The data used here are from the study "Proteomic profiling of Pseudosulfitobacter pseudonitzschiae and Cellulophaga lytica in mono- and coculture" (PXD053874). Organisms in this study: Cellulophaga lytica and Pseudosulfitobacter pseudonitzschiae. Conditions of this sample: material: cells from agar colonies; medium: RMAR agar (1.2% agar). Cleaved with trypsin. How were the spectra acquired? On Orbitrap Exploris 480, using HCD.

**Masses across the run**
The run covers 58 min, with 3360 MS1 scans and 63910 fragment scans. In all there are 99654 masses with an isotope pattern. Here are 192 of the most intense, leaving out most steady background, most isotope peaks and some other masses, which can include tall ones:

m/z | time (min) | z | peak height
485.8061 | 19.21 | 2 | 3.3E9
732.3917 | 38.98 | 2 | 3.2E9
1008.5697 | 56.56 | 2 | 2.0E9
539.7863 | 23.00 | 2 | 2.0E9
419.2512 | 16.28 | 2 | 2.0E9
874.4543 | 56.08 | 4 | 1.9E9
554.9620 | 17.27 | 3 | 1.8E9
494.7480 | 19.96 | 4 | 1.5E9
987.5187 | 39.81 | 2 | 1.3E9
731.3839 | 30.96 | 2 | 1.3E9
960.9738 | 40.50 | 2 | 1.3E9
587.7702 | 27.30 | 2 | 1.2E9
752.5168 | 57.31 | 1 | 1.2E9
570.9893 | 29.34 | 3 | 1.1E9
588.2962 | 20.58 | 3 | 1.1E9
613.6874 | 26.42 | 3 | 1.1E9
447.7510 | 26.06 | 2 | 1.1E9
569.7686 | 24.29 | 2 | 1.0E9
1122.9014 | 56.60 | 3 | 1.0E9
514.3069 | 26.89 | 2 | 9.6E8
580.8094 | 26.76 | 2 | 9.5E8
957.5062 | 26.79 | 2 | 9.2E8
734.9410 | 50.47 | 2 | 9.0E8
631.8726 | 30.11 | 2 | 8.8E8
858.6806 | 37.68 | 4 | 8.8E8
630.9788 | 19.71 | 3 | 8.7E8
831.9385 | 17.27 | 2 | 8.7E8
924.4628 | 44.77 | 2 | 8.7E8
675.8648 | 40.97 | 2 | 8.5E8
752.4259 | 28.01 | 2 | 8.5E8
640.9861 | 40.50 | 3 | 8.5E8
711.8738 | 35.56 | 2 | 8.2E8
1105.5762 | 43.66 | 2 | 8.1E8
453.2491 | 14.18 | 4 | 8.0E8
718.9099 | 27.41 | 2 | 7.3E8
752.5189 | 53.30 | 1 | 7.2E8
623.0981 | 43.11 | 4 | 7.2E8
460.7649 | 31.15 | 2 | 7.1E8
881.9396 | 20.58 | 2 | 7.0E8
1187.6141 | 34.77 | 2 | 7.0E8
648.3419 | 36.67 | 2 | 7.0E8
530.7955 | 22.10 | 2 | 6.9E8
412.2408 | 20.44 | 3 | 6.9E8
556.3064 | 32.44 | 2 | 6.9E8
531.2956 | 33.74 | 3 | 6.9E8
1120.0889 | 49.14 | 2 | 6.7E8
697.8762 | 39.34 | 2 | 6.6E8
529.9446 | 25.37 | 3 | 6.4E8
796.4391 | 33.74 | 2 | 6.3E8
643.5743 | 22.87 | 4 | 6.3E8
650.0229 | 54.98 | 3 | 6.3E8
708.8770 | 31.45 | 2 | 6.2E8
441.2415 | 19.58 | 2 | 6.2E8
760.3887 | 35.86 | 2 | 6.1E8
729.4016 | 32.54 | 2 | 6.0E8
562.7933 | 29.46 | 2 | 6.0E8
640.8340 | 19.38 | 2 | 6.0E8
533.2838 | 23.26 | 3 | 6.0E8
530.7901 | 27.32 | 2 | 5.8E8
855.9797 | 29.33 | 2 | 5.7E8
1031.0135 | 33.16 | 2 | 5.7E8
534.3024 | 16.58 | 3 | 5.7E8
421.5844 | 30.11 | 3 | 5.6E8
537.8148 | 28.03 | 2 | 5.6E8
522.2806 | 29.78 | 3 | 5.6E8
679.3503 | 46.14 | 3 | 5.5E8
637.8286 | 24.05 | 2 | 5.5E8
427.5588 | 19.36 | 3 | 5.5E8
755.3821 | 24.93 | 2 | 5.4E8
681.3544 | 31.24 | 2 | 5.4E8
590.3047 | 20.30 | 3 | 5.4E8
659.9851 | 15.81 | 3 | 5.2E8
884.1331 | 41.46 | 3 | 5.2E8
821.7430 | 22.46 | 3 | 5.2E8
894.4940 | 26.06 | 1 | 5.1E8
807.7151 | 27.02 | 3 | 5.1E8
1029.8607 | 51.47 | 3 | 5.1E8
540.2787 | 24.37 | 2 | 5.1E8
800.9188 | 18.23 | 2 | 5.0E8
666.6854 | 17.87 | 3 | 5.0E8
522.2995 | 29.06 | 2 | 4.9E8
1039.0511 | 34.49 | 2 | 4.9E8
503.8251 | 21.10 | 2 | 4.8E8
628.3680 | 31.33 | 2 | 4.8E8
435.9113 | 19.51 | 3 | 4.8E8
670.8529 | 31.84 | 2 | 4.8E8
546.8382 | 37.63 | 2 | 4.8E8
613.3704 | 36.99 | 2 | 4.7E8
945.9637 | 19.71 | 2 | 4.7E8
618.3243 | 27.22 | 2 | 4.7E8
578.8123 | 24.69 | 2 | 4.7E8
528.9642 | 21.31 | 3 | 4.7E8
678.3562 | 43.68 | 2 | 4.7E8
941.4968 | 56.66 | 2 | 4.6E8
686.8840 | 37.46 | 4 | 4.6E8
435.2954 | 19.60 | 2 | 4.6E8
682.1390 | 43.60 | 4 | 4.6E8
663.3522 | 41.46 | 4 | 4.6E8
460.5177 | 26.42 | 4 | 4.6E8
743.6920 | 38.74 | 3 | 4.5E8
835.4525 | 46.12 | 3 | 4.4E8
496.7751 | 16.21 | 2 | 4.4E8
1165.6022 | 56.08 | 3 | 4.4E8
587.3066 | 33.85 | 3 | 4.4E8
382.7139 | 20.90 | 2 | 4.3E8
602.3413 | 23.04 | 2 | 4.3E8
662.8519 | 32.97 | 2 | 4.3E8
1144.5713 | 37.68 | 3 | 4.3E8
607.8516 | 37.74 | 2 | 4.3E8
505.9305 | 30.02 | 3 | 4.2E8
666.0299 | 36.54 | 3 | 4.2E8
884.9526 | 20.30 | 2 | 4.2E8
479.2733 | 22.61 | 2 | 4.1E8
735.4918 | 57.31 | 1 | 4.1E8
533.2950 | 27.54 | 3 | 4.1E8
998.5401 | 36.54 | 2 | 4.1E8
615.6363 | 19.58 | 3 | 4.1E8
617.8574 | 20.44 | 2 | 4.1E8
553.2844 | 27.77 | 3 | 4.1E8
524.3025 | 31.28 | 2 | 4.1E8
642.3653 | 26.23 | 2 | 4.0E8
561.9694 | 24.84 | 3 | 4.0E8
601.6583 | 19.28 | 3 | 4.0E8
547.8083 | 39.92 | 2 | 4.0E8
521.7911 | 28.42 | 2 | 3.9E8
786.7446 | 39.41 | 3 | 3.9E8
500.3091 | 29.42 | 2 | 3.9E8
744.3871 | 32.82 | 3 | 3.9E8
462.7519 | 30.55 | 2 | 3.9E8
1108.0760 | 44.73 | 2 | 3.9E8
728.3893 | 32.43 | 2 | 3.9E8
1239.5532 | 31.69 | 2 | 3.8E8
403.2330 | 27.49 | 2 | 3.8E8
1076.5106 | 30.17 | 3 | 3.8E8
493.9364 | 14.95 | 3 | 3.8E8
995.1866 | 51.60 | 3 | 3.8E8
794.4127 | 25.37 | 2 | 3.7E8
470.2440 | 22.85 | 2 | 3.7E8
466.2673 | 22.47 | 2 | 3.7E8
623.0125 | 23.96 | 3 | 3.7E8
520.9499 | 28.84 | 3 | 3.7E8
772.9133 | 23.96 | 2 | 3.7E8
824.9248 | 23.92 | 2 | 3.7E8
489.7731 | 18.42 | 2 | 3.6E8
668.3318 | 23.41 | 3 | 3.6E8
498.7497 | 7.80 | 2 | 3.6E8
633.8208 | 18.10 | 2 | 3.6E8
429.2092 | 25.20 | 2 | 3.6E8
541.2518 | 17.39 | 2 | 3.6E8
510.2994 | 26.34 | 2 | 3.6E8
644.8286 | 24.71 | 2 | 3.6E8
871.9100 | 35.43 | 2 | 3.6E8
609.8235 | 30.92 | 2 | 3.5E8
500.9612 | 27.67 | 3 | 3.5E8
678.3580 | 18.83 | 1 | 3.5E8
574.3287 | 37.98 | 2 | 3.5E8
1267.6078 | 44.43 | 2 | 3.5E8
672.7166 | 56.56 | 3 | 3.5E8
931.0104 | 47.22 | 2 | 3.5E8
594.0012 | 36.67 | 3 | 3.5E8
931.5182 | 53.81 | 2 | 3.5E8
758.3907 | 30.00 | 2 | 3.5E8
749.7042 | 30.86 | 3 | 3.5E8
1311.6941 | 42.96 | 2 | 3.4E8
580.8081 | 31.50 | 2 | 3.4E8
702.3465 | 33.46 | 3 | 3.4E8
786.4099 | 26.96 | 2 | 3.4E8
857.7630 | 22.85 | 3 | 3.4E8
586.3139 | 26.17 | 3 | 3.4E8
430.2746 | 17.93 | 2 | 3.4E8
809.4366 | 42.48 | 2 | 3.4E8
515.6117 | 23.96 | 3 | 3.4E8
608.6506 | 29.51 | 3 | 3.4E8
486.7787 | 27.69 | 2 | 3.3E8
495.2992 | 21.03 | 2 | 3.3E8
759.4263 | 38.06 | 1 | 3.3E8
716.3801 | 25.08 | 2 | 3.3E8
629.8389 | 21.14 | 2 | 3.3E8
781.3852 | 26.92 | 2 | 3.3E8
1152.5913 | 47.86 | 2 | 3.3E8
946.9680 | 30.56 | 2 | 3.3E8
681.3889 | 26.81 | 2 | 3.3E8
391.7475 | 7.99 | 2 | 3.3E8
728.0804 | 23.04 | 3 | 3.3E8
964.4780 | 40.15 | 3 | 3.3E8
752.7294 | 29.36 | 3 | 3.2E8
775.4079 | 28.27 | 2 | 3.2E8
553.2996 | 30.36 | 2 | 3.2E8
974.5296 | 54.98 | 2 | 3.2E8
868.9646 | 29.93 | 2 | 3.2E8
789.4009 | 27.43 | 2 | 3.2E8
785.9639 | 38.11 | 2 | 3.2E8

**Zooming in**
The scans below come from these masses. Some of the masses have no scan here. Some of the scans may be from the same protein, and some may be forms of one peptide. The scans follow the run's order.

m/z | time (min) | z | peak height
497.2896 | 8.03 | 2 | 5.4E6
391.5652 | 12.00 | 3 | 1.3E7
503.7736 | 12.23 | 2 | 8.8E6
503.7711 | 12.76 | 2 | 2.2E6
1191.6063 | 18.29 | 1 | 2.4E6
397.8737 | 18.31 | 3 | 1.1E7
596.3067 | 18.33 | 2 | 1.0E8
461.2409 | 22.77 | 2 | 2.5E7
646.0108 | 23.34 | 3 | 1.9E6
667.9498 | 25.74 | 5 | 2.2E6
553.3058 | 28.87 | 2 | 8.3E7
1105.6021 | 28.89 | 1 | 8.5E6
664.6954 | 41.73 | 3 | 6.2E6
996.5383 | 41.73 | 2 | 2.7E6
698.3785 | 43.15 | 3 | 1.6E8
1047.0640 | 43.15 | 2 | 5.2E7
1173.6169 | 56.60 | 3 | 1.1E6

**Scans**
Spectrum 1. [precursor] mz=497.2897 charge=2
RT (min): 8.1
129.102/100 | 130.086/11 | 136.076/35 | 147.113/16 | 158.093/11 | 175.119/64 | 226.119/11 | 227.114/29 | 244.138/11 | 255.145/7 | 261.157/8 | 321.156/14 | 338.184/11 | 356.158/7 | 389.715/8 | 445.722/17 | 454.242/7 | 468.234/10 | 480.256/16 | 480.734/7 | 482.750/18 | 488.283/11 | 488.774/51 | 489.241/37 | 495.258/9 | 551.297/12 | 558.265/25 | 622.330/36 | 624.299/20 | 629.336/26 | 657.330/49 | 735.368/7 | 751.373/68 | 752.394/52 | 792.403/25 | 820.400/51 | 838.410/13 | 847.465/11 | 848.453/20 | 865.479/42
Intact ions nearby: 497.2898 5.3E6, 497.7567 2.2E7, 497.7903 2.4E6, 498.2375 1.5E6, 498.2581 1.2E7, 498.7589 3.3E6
Call: KLKESFNK - 0.99
Protein: Glutamate dehydrogenase (Celly_1161, F0RFP1)
Interpreted peaks: {"129.102": "y1-H2O", "130.086": "y1-NH3", "147.113": "y1", "261.157": "y2", "488.283": "prec-H2O 2+", "488.774": "prec-NH3 2+", "495.258": "y4", "624.299": "y5", "735.368": "y6-NH3", "752.394": "y6", "847.465": "b7", "848.453": "y7-NH3", "865.479": "y7"}

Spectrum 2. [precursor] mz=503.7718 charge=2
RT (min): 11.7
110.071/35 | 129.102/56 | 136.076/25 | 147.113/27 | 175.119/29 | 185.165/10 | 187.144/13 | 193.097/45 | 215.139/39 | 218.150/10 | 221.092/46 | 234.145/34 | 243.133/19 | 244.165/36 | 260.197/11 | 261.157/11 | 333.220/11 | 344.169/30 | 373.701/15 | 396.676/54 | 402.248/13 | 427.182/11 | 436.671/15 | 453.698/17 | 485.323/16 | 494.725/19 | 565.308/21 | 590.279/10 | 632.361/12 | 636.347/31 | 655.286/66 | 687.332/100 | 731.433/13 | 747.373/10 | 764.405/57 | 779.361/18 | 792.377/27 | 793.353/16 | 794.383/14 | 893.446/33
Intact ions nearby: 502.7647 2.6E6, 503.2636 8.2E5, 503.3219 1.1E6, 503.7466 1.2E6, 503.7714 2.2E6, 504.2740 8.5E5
Call: LEQAYVQR - 0.99
Protein: Glutamate dehydrogenase (Celly_1161, F0RFP1)
Interpreted peaks: {"136.076": "immonium Y", "175.119": "y1", "215.139": "a2", "243.133": "b2", "402.248": "y3", "565.308": "y4", "636.347": "y5", "687.332": "b6-NH3", "747.373": "y6-NH3", "764.405": "y6", "893.446": "y7"}

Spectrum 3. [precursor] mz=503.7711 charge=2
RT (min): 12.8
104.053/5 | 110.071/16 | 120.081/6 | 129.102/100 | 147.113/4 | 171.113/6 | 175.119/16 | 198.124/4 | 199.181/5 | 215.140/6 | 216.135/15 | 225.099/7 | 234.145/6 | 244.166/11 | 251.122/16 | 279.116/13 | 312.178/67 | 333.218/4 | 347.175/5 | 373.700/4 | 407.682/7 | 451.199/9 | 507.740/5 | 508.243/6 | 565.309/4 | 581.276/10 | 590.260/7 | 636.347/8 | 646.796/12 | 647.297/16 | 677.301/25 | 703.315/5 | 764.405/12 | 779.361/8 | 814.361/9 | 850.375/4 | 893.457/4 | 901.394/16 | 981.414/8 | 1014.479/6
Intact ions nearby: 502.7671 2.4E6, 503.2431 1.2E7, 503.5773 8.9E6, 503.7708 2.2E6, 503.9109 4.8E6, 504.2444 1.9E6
Same precursor as scan 2. Recurring here: that scan's y1, y4, y5 and y6.
Call: LEQAYVQR - 0.90
Protein: Glutamate dehydrogenase (Celly_1161, F0RFP1)
Interpreted peaks: {"175.119": "y1", "215.140": "a2", "565.309": "y4", "636.347": "y5", "764.405": "y6"}
Apparently also in the isolation window: SKMFLSHSYDHR (3+, m/z 503.24): b2 216.135, y2 312.178, b3 347.175, y5 677.301, y6 814.361, y7 901.394, y8 1014.479

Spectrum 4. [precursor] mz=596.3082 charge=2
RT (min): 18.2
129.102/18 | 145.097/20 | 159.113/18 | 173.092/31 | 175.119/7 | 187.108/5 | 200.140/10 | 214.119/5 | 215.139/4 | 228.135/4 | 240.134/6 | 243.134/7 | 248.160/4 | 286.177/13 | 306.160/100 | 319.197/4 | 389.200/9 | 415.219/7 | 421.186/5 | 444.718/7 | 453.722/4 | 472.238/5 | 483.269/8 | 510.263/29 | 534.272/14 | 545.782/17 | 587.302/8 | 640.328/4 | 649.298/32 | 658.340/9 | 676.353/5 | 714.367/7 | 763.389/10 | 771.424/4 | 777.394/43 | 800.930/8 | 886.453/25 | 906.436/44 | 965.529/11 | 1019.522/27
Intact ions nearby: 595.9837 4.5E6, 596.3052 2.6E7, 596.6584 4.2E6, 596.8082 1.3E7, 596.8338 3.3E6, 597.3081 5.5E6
Call: TALEKDIDMR - 0.99
Protein: Glutamate dehydrogenase (Celly_1161, F0RFP1)
Interpreted peaks: {"145.097": "a2", "173.092": "b2", "175.119": "y1", "215.139": "LE-CO internal", "243.134": "LE internal", "286.177": "b3", "306.160": "y2", "389.200": "y6 2+", "415.219": "b4", "421.186": "y3", "444.718": "y7-H2O 2+", "453.722": "y7 2+", "472.238": "KDID internal", "510.263": "y8 2+", "534.272": "y4", "545.782": "y9 2+", "587.302": "prec-H2O 2+", "640.328": "b6-H2O", "649.298": "y5", "658.340": "b6", "771.424": "b7", "777.394": "y6", "886.453": "b8", "906.436": "y7", "1019.522": "y8"}

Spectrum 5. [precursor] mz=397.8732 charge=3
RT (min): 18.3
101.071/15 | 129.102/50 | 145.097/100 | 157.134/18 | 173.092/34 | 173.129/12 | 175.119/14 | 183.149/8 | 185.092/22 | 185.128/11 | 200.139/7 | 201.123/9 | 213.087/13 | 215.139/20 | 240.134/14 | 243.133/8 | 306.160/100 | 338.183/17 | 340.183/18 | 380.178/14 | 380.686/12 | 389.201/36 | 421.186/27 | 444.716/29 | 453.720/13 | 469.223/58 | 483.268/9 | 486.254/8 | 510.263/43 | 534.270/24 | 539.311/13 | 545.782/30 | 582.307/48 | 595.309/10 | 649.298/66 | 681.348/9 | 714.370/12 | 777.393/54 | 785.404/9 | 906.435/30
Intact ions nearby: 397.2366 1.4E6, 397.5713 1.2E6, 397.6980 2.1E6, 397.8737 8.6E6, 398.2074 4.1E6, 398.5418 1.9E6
Same neutral mass as scan 4, at another charge and at about the same time. Shared peaks include scan 4's y4, y5, y6, y6 2+, y7, y7 2+, y8 2+ and y9 2+.
Call: TALEKDIDMR - 0.99
Protein: Glutamate dehydrogenase (Celly_1161, F0RFP1)
Interpreted peaks: {"145.097": "a2", "157.134": "AL-CO internal", "173.092": "b2", "175.119": "y1", "185.128": "AL internal", "215.139": "LE-CO internal", "243.133": "LE internal", "306.160": "y2", "380.686": "y6-NH3 2+", "389.201": "y6 2+", "421.186": "y3", "444.716": "y7-H2O 2+", "453.720": "y7 2+", "486.254": "LEKD internal", "510.263": "y8 2+", "534.270": "y4", "545.782": "y9 2+", "649.298": "y5", "777.393": "y6", "906.435": "y7"}

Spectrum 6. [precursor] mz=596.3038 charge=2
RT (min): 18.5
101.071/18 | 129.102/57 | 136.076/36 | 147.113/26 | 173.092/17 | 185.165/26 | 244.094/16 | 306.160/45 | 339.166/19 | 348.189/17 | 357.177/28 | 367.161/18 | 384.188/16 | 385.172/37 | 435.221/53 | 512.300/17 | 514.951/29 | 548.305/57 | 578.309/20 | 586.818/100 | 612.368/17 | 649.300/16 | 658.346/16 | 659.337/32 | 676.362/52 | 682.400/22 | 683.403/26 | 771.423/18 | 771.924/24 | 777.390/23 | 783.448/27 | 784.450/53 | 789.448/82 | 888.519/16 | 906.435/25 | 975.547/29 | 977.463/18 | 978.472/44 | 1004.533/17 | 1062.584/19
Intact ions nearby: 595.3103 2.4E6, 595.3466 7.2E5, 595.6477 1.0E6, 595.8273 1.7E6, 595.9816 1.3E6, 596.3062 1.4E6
The same neutral mass as scan 5, in a different charge state and at about the same time. Recurring here: that scan's b2, y2, y5, y6 and y7.
Call: TALEKDIDMR - 0.90
Protein: Glutamate dehydrogenase (Celly_1161, F0RFP1)
Interpreted peaks: {"173.092": "b2", "306.160": "y2", "435.221": "b8-NH3 2+", "649.300": "y5", "658.346": "b6", "771.423": "b7", "777.390": "y6", "906.435": "y7"}

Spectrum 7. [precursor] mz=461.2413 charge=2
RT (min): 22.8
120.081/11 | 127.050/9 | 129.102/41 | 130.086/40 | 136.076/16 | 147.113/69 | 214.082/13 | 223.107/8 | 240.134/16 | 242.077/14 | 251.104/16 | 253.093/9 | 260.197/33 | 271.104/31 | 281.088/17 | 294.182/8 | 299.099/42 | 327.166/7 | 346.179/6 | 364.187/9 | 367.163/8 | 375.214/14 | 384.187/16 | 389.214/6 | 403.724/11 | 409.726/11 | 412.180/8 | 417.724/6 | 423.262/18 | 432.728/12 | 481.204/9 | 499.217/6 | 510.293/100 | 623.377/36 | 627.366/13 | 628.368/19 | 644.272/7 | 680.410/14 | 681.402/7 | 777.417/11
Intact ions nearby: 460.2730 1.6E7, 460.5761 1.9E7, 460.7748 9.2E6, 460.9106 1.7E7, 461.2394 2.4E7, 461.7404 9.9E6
Call: no confident match

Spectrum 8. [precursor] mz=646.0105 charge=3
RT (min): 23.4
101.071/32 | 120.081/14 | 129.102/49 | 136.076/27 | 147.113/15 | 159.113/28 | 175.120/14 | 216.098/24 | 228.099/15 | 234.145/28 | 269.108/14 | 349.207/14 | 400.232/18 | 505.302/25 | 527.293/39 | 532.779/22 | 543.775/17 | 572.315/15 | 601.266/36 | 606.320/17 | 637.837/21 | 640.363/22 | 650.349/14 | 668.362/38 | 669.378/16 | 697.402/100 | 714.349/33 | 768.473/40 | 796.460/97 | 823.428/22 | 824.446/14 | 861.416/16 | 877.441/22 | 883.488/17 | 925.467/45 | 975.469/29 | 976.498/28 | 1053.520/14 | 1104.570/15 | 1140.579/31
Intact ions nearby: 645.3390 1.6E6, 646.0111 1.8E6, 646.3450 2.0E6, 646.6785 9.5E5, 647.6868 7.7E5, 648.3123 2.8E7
Call: RLEQLGVSQEQYSAISK - 0.99
Protein: ABC transporter, permease protein, putative (Celly_0331, F0RHQ7)
Interpreted peaks: {"101.071": "immonium Q", "129.102": "y1-H2O", "136.076": "immonium Y", "147.113": "y1", "216.098": "SQ internal", "234.145": "y2", "349.207": "b6 2+", "505.302": "y5", "527.293": "b4", "650.349": "y6-H2O", "668.362": "y6", "697.402": "b6", "768.473": "a7", "796.460": "b7", "883.488": "b8", "925.467": "y8", "1053.520": "y9"}

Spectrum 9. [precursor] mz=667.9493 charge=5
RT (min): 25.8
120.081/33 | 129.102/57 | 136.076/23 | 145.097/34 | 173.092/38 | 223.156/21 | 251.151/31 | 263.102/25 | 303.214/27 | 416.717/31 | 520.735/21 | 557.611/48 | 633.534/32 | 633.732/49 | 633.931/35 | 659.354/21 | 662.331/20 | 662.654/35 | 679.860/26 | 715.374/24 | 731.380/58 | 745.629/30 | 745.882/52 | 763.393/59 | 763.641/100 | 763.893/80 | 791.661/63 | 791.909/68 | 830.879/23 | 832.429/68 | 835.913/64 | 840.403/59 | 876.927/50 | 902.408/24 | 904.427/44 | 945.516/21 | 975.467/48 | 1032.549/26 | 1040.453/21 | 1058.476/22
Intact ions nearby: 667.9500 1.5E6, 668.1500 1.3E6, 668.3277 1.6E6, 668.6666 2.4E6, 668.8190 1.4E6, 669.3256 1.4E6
Call: no reliable match

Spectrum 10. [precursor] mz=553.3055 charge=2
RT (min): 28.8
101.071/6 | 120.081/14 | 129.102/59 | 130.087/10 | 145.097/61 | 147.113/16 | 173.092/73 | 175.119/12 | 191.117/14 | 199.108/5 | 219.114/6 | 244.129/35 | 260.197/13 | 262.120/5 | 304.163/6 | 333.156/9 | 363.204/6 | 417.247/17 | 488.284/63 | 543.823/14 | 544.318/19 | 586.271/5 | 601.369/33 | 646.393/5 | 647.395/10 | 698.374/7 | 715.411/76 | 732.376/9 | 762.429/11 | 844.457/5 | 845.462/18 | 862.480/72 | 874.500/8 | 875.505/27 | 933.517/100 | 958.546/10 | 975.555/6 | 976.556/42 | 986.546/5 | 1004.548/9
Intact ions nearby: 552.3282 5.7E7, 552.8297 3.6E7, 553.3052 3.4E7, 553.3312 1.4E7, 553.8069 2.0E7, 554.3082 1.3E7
Call: TAAFNIAIER - 0.99
Protein: Glutamate dehydrogenase (Celly_1161, F0RFP1)
Interpreted peaks: {"120.081": "immonium F", "145.097": "a2", "173.092": "b2", "175.119": "y1", "191.117": "AF-CO internal", "219.114": "AF internal", "244.129": "b3", "262.120": "FN internal", "304.163": "y2", "333.156": "AFN internal", "417.247": "y3", "488.284": "y4", "601.369": "y5", "715.411": "y6", "862.480": "y7", "933.517": "y8", "986.546": "y9-H2O", "1004.548": "y9"}
Apparently also in the isolation window: KTLDSWILK (2+, m/z 552.33): y1 147.113, y2 260.197, y5 646.393, b7 844.457, y7 874.500, y8 975.555

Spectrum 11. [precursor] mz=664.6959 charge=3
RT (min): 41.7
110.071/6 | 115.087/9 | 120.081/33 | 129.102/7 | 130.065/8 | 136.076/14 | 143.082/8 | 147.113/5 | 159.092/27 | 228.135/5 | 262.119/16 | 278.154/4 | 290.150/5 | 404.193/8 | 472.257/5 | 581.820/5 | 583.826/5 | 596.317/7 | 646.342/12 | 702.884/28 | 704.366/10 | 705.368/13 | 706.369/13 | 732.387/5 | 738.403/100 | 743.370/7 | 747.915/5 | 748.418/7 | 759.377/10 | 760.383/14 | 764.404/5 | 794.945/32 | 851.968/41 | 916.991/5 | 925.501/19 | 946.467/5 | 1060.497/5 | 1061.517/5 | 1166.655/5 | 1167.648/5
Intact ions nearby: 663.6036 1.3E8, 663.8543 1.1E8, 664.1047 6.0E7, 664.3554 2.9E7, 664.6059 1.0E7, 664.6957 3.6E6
Call: AAFNIAIERLEQAYVQR - 0.99
Protein: Glutamate dehydrogenase (Celly_1161, F0RFP1)
Interpreted peaks: {"115.087": "a2", "120.081": "immonium F", "136.076": "immonium Y", "143.082": "b2", "228.135": "NI internal", "262.119": "FN internal", "290.150": "b3", "404.193": "b4", "581.820": "y9 2+", "646.342": "y10 2+", "702.884": "y11 2+", "738.403": "y12 2+", "764.404": "y6", "794.945": "y13 2+", "851.968": "y14 2+", "916.991": "y15-NH3 2+", "925.501": "y15 2+"}

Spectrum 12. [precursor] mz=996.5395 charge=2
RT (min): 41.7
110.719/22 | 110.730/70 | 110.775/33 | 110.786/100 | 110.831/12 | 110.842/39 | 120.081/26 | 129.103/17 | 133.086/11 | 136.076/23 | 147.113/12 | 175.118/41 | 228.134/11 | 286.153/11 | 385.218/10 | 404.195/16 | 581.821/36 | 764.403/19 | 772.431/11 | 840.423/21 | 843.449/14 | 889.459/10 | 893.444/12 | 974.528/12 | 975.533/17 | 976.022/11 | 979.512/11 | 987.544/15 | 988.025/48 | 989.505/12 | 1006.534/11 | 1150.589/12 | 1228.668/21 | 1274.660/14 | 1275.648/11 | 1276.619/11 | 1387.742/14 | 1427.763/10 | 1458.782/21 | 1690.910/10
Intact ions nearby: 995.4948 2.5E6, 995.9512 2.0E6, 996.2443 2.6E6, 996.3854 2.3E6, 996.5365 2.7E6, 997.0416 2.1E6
The same neutral mass as scan 11, at another charge and at about the same time. Shared peaks include scan 11's b4, y6 and y9 2+.
Call: AAFNIAIERLEQAYVQR - 0.90
Protein: Glutamate dehydrogenase (Celly_1161, F0RFP1)
Interpreted peaks: {"120.081": "immonium F", "136.076": "immonium Y", "175.118": "y1", "228.134": "NI internal", "286.153": "y2-NH3", "385.218": "y3-NH3", "404.195": "b4", "581.821": "y9 2+", "764.403": "y6", "843.449": "y14-NH3 2+", "893.444": "y7", "987.544": "prec-H2O 2+", "988.025": "prec-NH3 2+", "989.505": "y8-NH3", "1006.534": "y8", "1228.668": "b11", "1274.660": "y10-NH3", "1387.742": "y11-NH3", "1427.763": "b13", "1458.782": "y12-NH3"}

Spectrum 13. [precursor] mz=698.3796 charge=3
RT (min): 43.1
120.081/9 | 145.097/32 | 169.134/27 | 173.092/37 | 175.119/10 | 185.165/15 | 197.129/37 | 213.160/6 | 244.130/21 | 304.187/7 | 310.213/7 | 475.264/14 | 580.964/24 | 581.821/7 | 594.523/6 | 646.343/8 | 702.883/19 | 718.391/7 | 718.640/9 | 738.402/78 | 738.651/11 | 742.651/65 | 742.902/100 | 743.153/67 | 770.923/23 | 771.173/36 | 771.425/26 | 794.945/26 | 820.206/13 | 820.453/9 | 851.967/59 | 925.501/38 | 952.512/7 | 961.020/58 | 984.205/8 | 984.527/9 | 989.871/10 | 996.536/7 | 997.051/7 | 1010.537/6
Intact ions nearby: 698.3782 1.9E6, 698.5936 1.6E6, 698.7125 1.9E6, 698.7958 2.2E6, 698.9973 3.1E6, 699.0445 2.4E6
Relative to scan 11, this peptide measures about 101.05 Da heavier. Shared peaks include scan 11's y9 2+, y10 2+, y11 2+, y12 2+, y13 2+, y14 2+ and y15 2+. Shifted by that mass: scan 11's b2 to 244.130 (b3 here).
Call: TAAFNIAIERLEQAYVQR - 0.99
Protein: Glutamate dehydrogenase (Celly_1161, F0RFP1)
Interpreted peaks: {"120.081": "immonium F", "145.097": "a2", "173.092": "b2", "175.119": "y1", "244.130": "b3", "581.821": "y9 2+", "646.343": "y10 2+", "702.883": "y11 2+", "738.402": "y12 2+", "794.945": "y13 2+", "851.967": "y14 2+", "925.501": "y15 2+", "952.512": "y16-NH3 2+", "961.020": "y16 2+", "996.536": "y17 2+"}

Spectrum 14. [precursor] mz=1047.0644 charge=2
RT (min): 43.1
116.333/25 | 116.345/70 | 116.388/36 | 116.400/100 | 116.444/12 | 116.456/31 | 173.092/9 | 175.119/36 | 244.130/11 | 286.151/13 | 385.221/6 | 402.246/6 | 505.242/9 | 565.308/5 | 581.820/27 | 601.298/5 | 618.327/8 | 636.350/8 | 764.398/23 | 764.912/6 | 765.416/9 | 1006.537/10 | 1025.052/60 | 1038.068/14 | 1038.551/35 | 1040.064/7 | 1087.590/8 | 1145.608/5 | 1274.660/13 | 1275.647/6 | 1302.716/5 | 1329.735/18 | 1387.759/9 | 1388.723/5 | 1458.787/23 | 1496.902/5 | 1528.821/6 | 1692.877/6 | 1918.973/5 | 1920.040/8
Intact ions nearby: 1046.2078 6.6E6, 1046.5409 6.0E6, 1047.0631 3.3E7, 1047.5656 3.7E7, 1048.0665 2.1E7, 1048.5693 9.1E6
The same neutral mass as scan 13, in a different charge state and at about the same time. The peaks in common include that scan's b2, b3, y1 and y9 2+.
Call: TAAFNIAIERLEQAYVQR - 0.99
Protein: Glutamate dehydrogenase (Celly_1161, F0RFP1)
Interpreted peaks: {"173.092": "b2", "175.119": "y1", "244.130": "b3", "286.151": "y2-NH3", "385.221": "y3-NH3", "402.246": "y3", "505.242": "b5", "565.308": "y4", "581.820": "y9 2+", "601.298": "b6-NH3", "618.327": "b6", "636.350": "y5", "764.398": "y6", "764.912": "b14 2+", "765.416": "b14 2+ M+1", "1006.537": "y8", "1038.068": "prec-H2O 2+", "1038.551": "prec-NH3 2+", "1087.590": "b10", "1145.608": "y9-NH3", "1274.660": "y10-NH3", "1329.735": "b12", "1458.787": "y12-NH3", "1528.821": "b14"}

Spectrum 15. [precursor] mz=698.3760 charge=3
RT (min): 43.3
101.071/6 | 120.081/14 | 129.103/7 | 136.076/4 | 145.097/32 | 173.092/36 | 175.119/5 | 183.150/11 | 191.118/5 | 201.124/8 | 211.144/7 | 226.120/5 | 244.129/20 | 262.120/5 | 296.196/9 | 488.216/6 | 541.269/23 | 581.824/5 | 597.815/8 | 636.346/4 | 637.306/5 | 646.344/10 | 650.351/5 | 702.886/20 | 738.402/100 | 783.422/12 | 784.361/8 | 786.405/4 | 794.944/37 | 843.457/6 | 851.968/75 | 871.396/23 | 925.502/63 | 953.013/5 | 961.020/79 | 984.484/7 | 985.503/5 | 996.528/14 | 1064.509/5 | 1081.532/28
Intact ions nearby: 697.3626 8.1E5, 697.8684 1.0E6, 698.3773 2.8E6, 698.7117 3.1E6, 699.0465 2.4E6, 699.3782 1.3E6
Same neutral mass as scan 14, at another charge and at about the same time. Recurring here: that scan's b2, b3, y1, y5 and y9 2+.
Call: TAAFNIAIERLEQAYVQR - 0.99
Protein: Glutamate dehydrogenase (Celly_1161, F0RFP1)
Interpreted peaks: {"101.071": "immonium Q", "120.081": "immonium F", "136.076": "immonium Y", "145.097": "a2", "173.092": "b2", "175.119": "y1", "226.120": "b3-H2O", "244.129": "b3", "262.120": "FN internal", "488.216": "b5-NH3", "581.824": "y9 2+", "636.346": "y5", "646.344": "y10 2+", "702.886": "y11 2+", "738.402": "y12 2+", "794.944": "y13 2+", "843.457": "y14-NH3 2+", "851.968": "y14 2+", "925.502": "y15 2+", "961.020": "y16 2+"}

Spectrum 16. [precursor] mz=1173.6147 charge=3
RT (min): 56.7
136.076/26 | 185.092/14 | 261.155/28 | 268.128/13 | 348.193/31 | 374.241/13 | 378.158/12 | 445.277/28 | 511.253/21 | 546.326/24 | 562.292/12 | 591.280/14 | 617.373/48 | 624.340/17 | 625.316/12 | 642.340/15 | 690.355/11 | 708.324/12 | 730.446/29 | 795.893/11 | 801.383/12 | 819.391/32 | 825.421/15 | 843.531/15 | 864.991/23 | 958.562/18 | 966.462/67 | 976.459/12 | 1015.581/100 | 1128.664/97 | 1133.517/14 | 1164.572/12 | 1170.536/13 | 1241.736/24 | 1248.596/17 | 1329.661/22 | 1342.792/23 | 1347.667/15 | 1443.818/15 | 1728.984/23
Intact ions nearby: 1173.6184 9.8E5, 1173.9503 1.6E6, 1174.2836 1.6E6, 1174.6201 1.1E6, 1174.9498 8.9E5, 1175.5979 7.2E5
Call: no peptide assigned

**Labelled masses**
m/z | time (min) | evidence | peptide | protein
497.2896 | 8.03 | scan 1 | KLKESFNK | Glutamate dehydrogenase (F0RFP1)
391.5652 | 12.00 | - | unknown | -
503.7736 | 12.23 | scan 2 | LEQAYVQR | Glutamate dehydrogenase (F0RFP1)
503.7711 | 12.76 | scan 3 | LEQAYVQR | Glutamate dehydrogenase (F0RFP1)
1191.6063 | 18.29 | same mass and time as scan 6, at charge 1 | TALEKDIDMR | Glutamate dehydrogenase (F0RFP1)
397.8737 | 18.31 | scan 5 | TALEKDIDMR | Glutamate dehydrogenase (F0RFP1)
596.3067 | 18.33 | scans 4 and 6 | TALEKDIDMR | Glutamate dehydrogenase (F0RFP1)
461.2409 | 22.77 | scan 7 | unknown | -
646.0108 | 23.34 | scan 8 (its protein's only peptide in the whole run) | RLEQLGVSQEQYSAISK | ABC transporter, permease protein, putative (F0RHQ7) (rests on one peptide)
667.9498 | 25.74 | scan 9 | unknown | -
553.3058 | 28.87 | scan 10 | TAAFNIAIER | Glutamate dehydrogenase (F0RFP1)
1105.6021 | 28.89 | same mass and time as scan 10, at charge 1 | TAAFNIAIER | Glutamate dehydrogenase (F0RFP1)
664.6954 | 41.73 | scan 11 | AAFNIAIERLEQAYVQR | Glutamate dehydrogenase (F0RFP1)
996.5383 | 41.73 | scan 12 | AAFNIAIERLEQAYVQR | Glutamate dehydrogenase (F0RFP1)
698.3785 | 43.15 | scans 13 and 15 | TAAFNIAIERLEQAYVQR | Glutamate dehydrogenase (F0RFP1)
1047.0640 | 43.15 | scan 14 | TAAFNIAIERLEQAYVQR | Glutamate dehydrogenase (F0RFP1)
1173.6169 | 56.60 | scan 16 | unknown | -

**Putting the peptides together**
- Scans 1, 2, 3, 4, 5, 6, 10, 11, 12, 13, 14 and 15: 6 peptides of Glutamate dehydrogenase (Celly_1161, F0RFP1). These scans cover residues 385-392 and 396-423 of its 427 residues.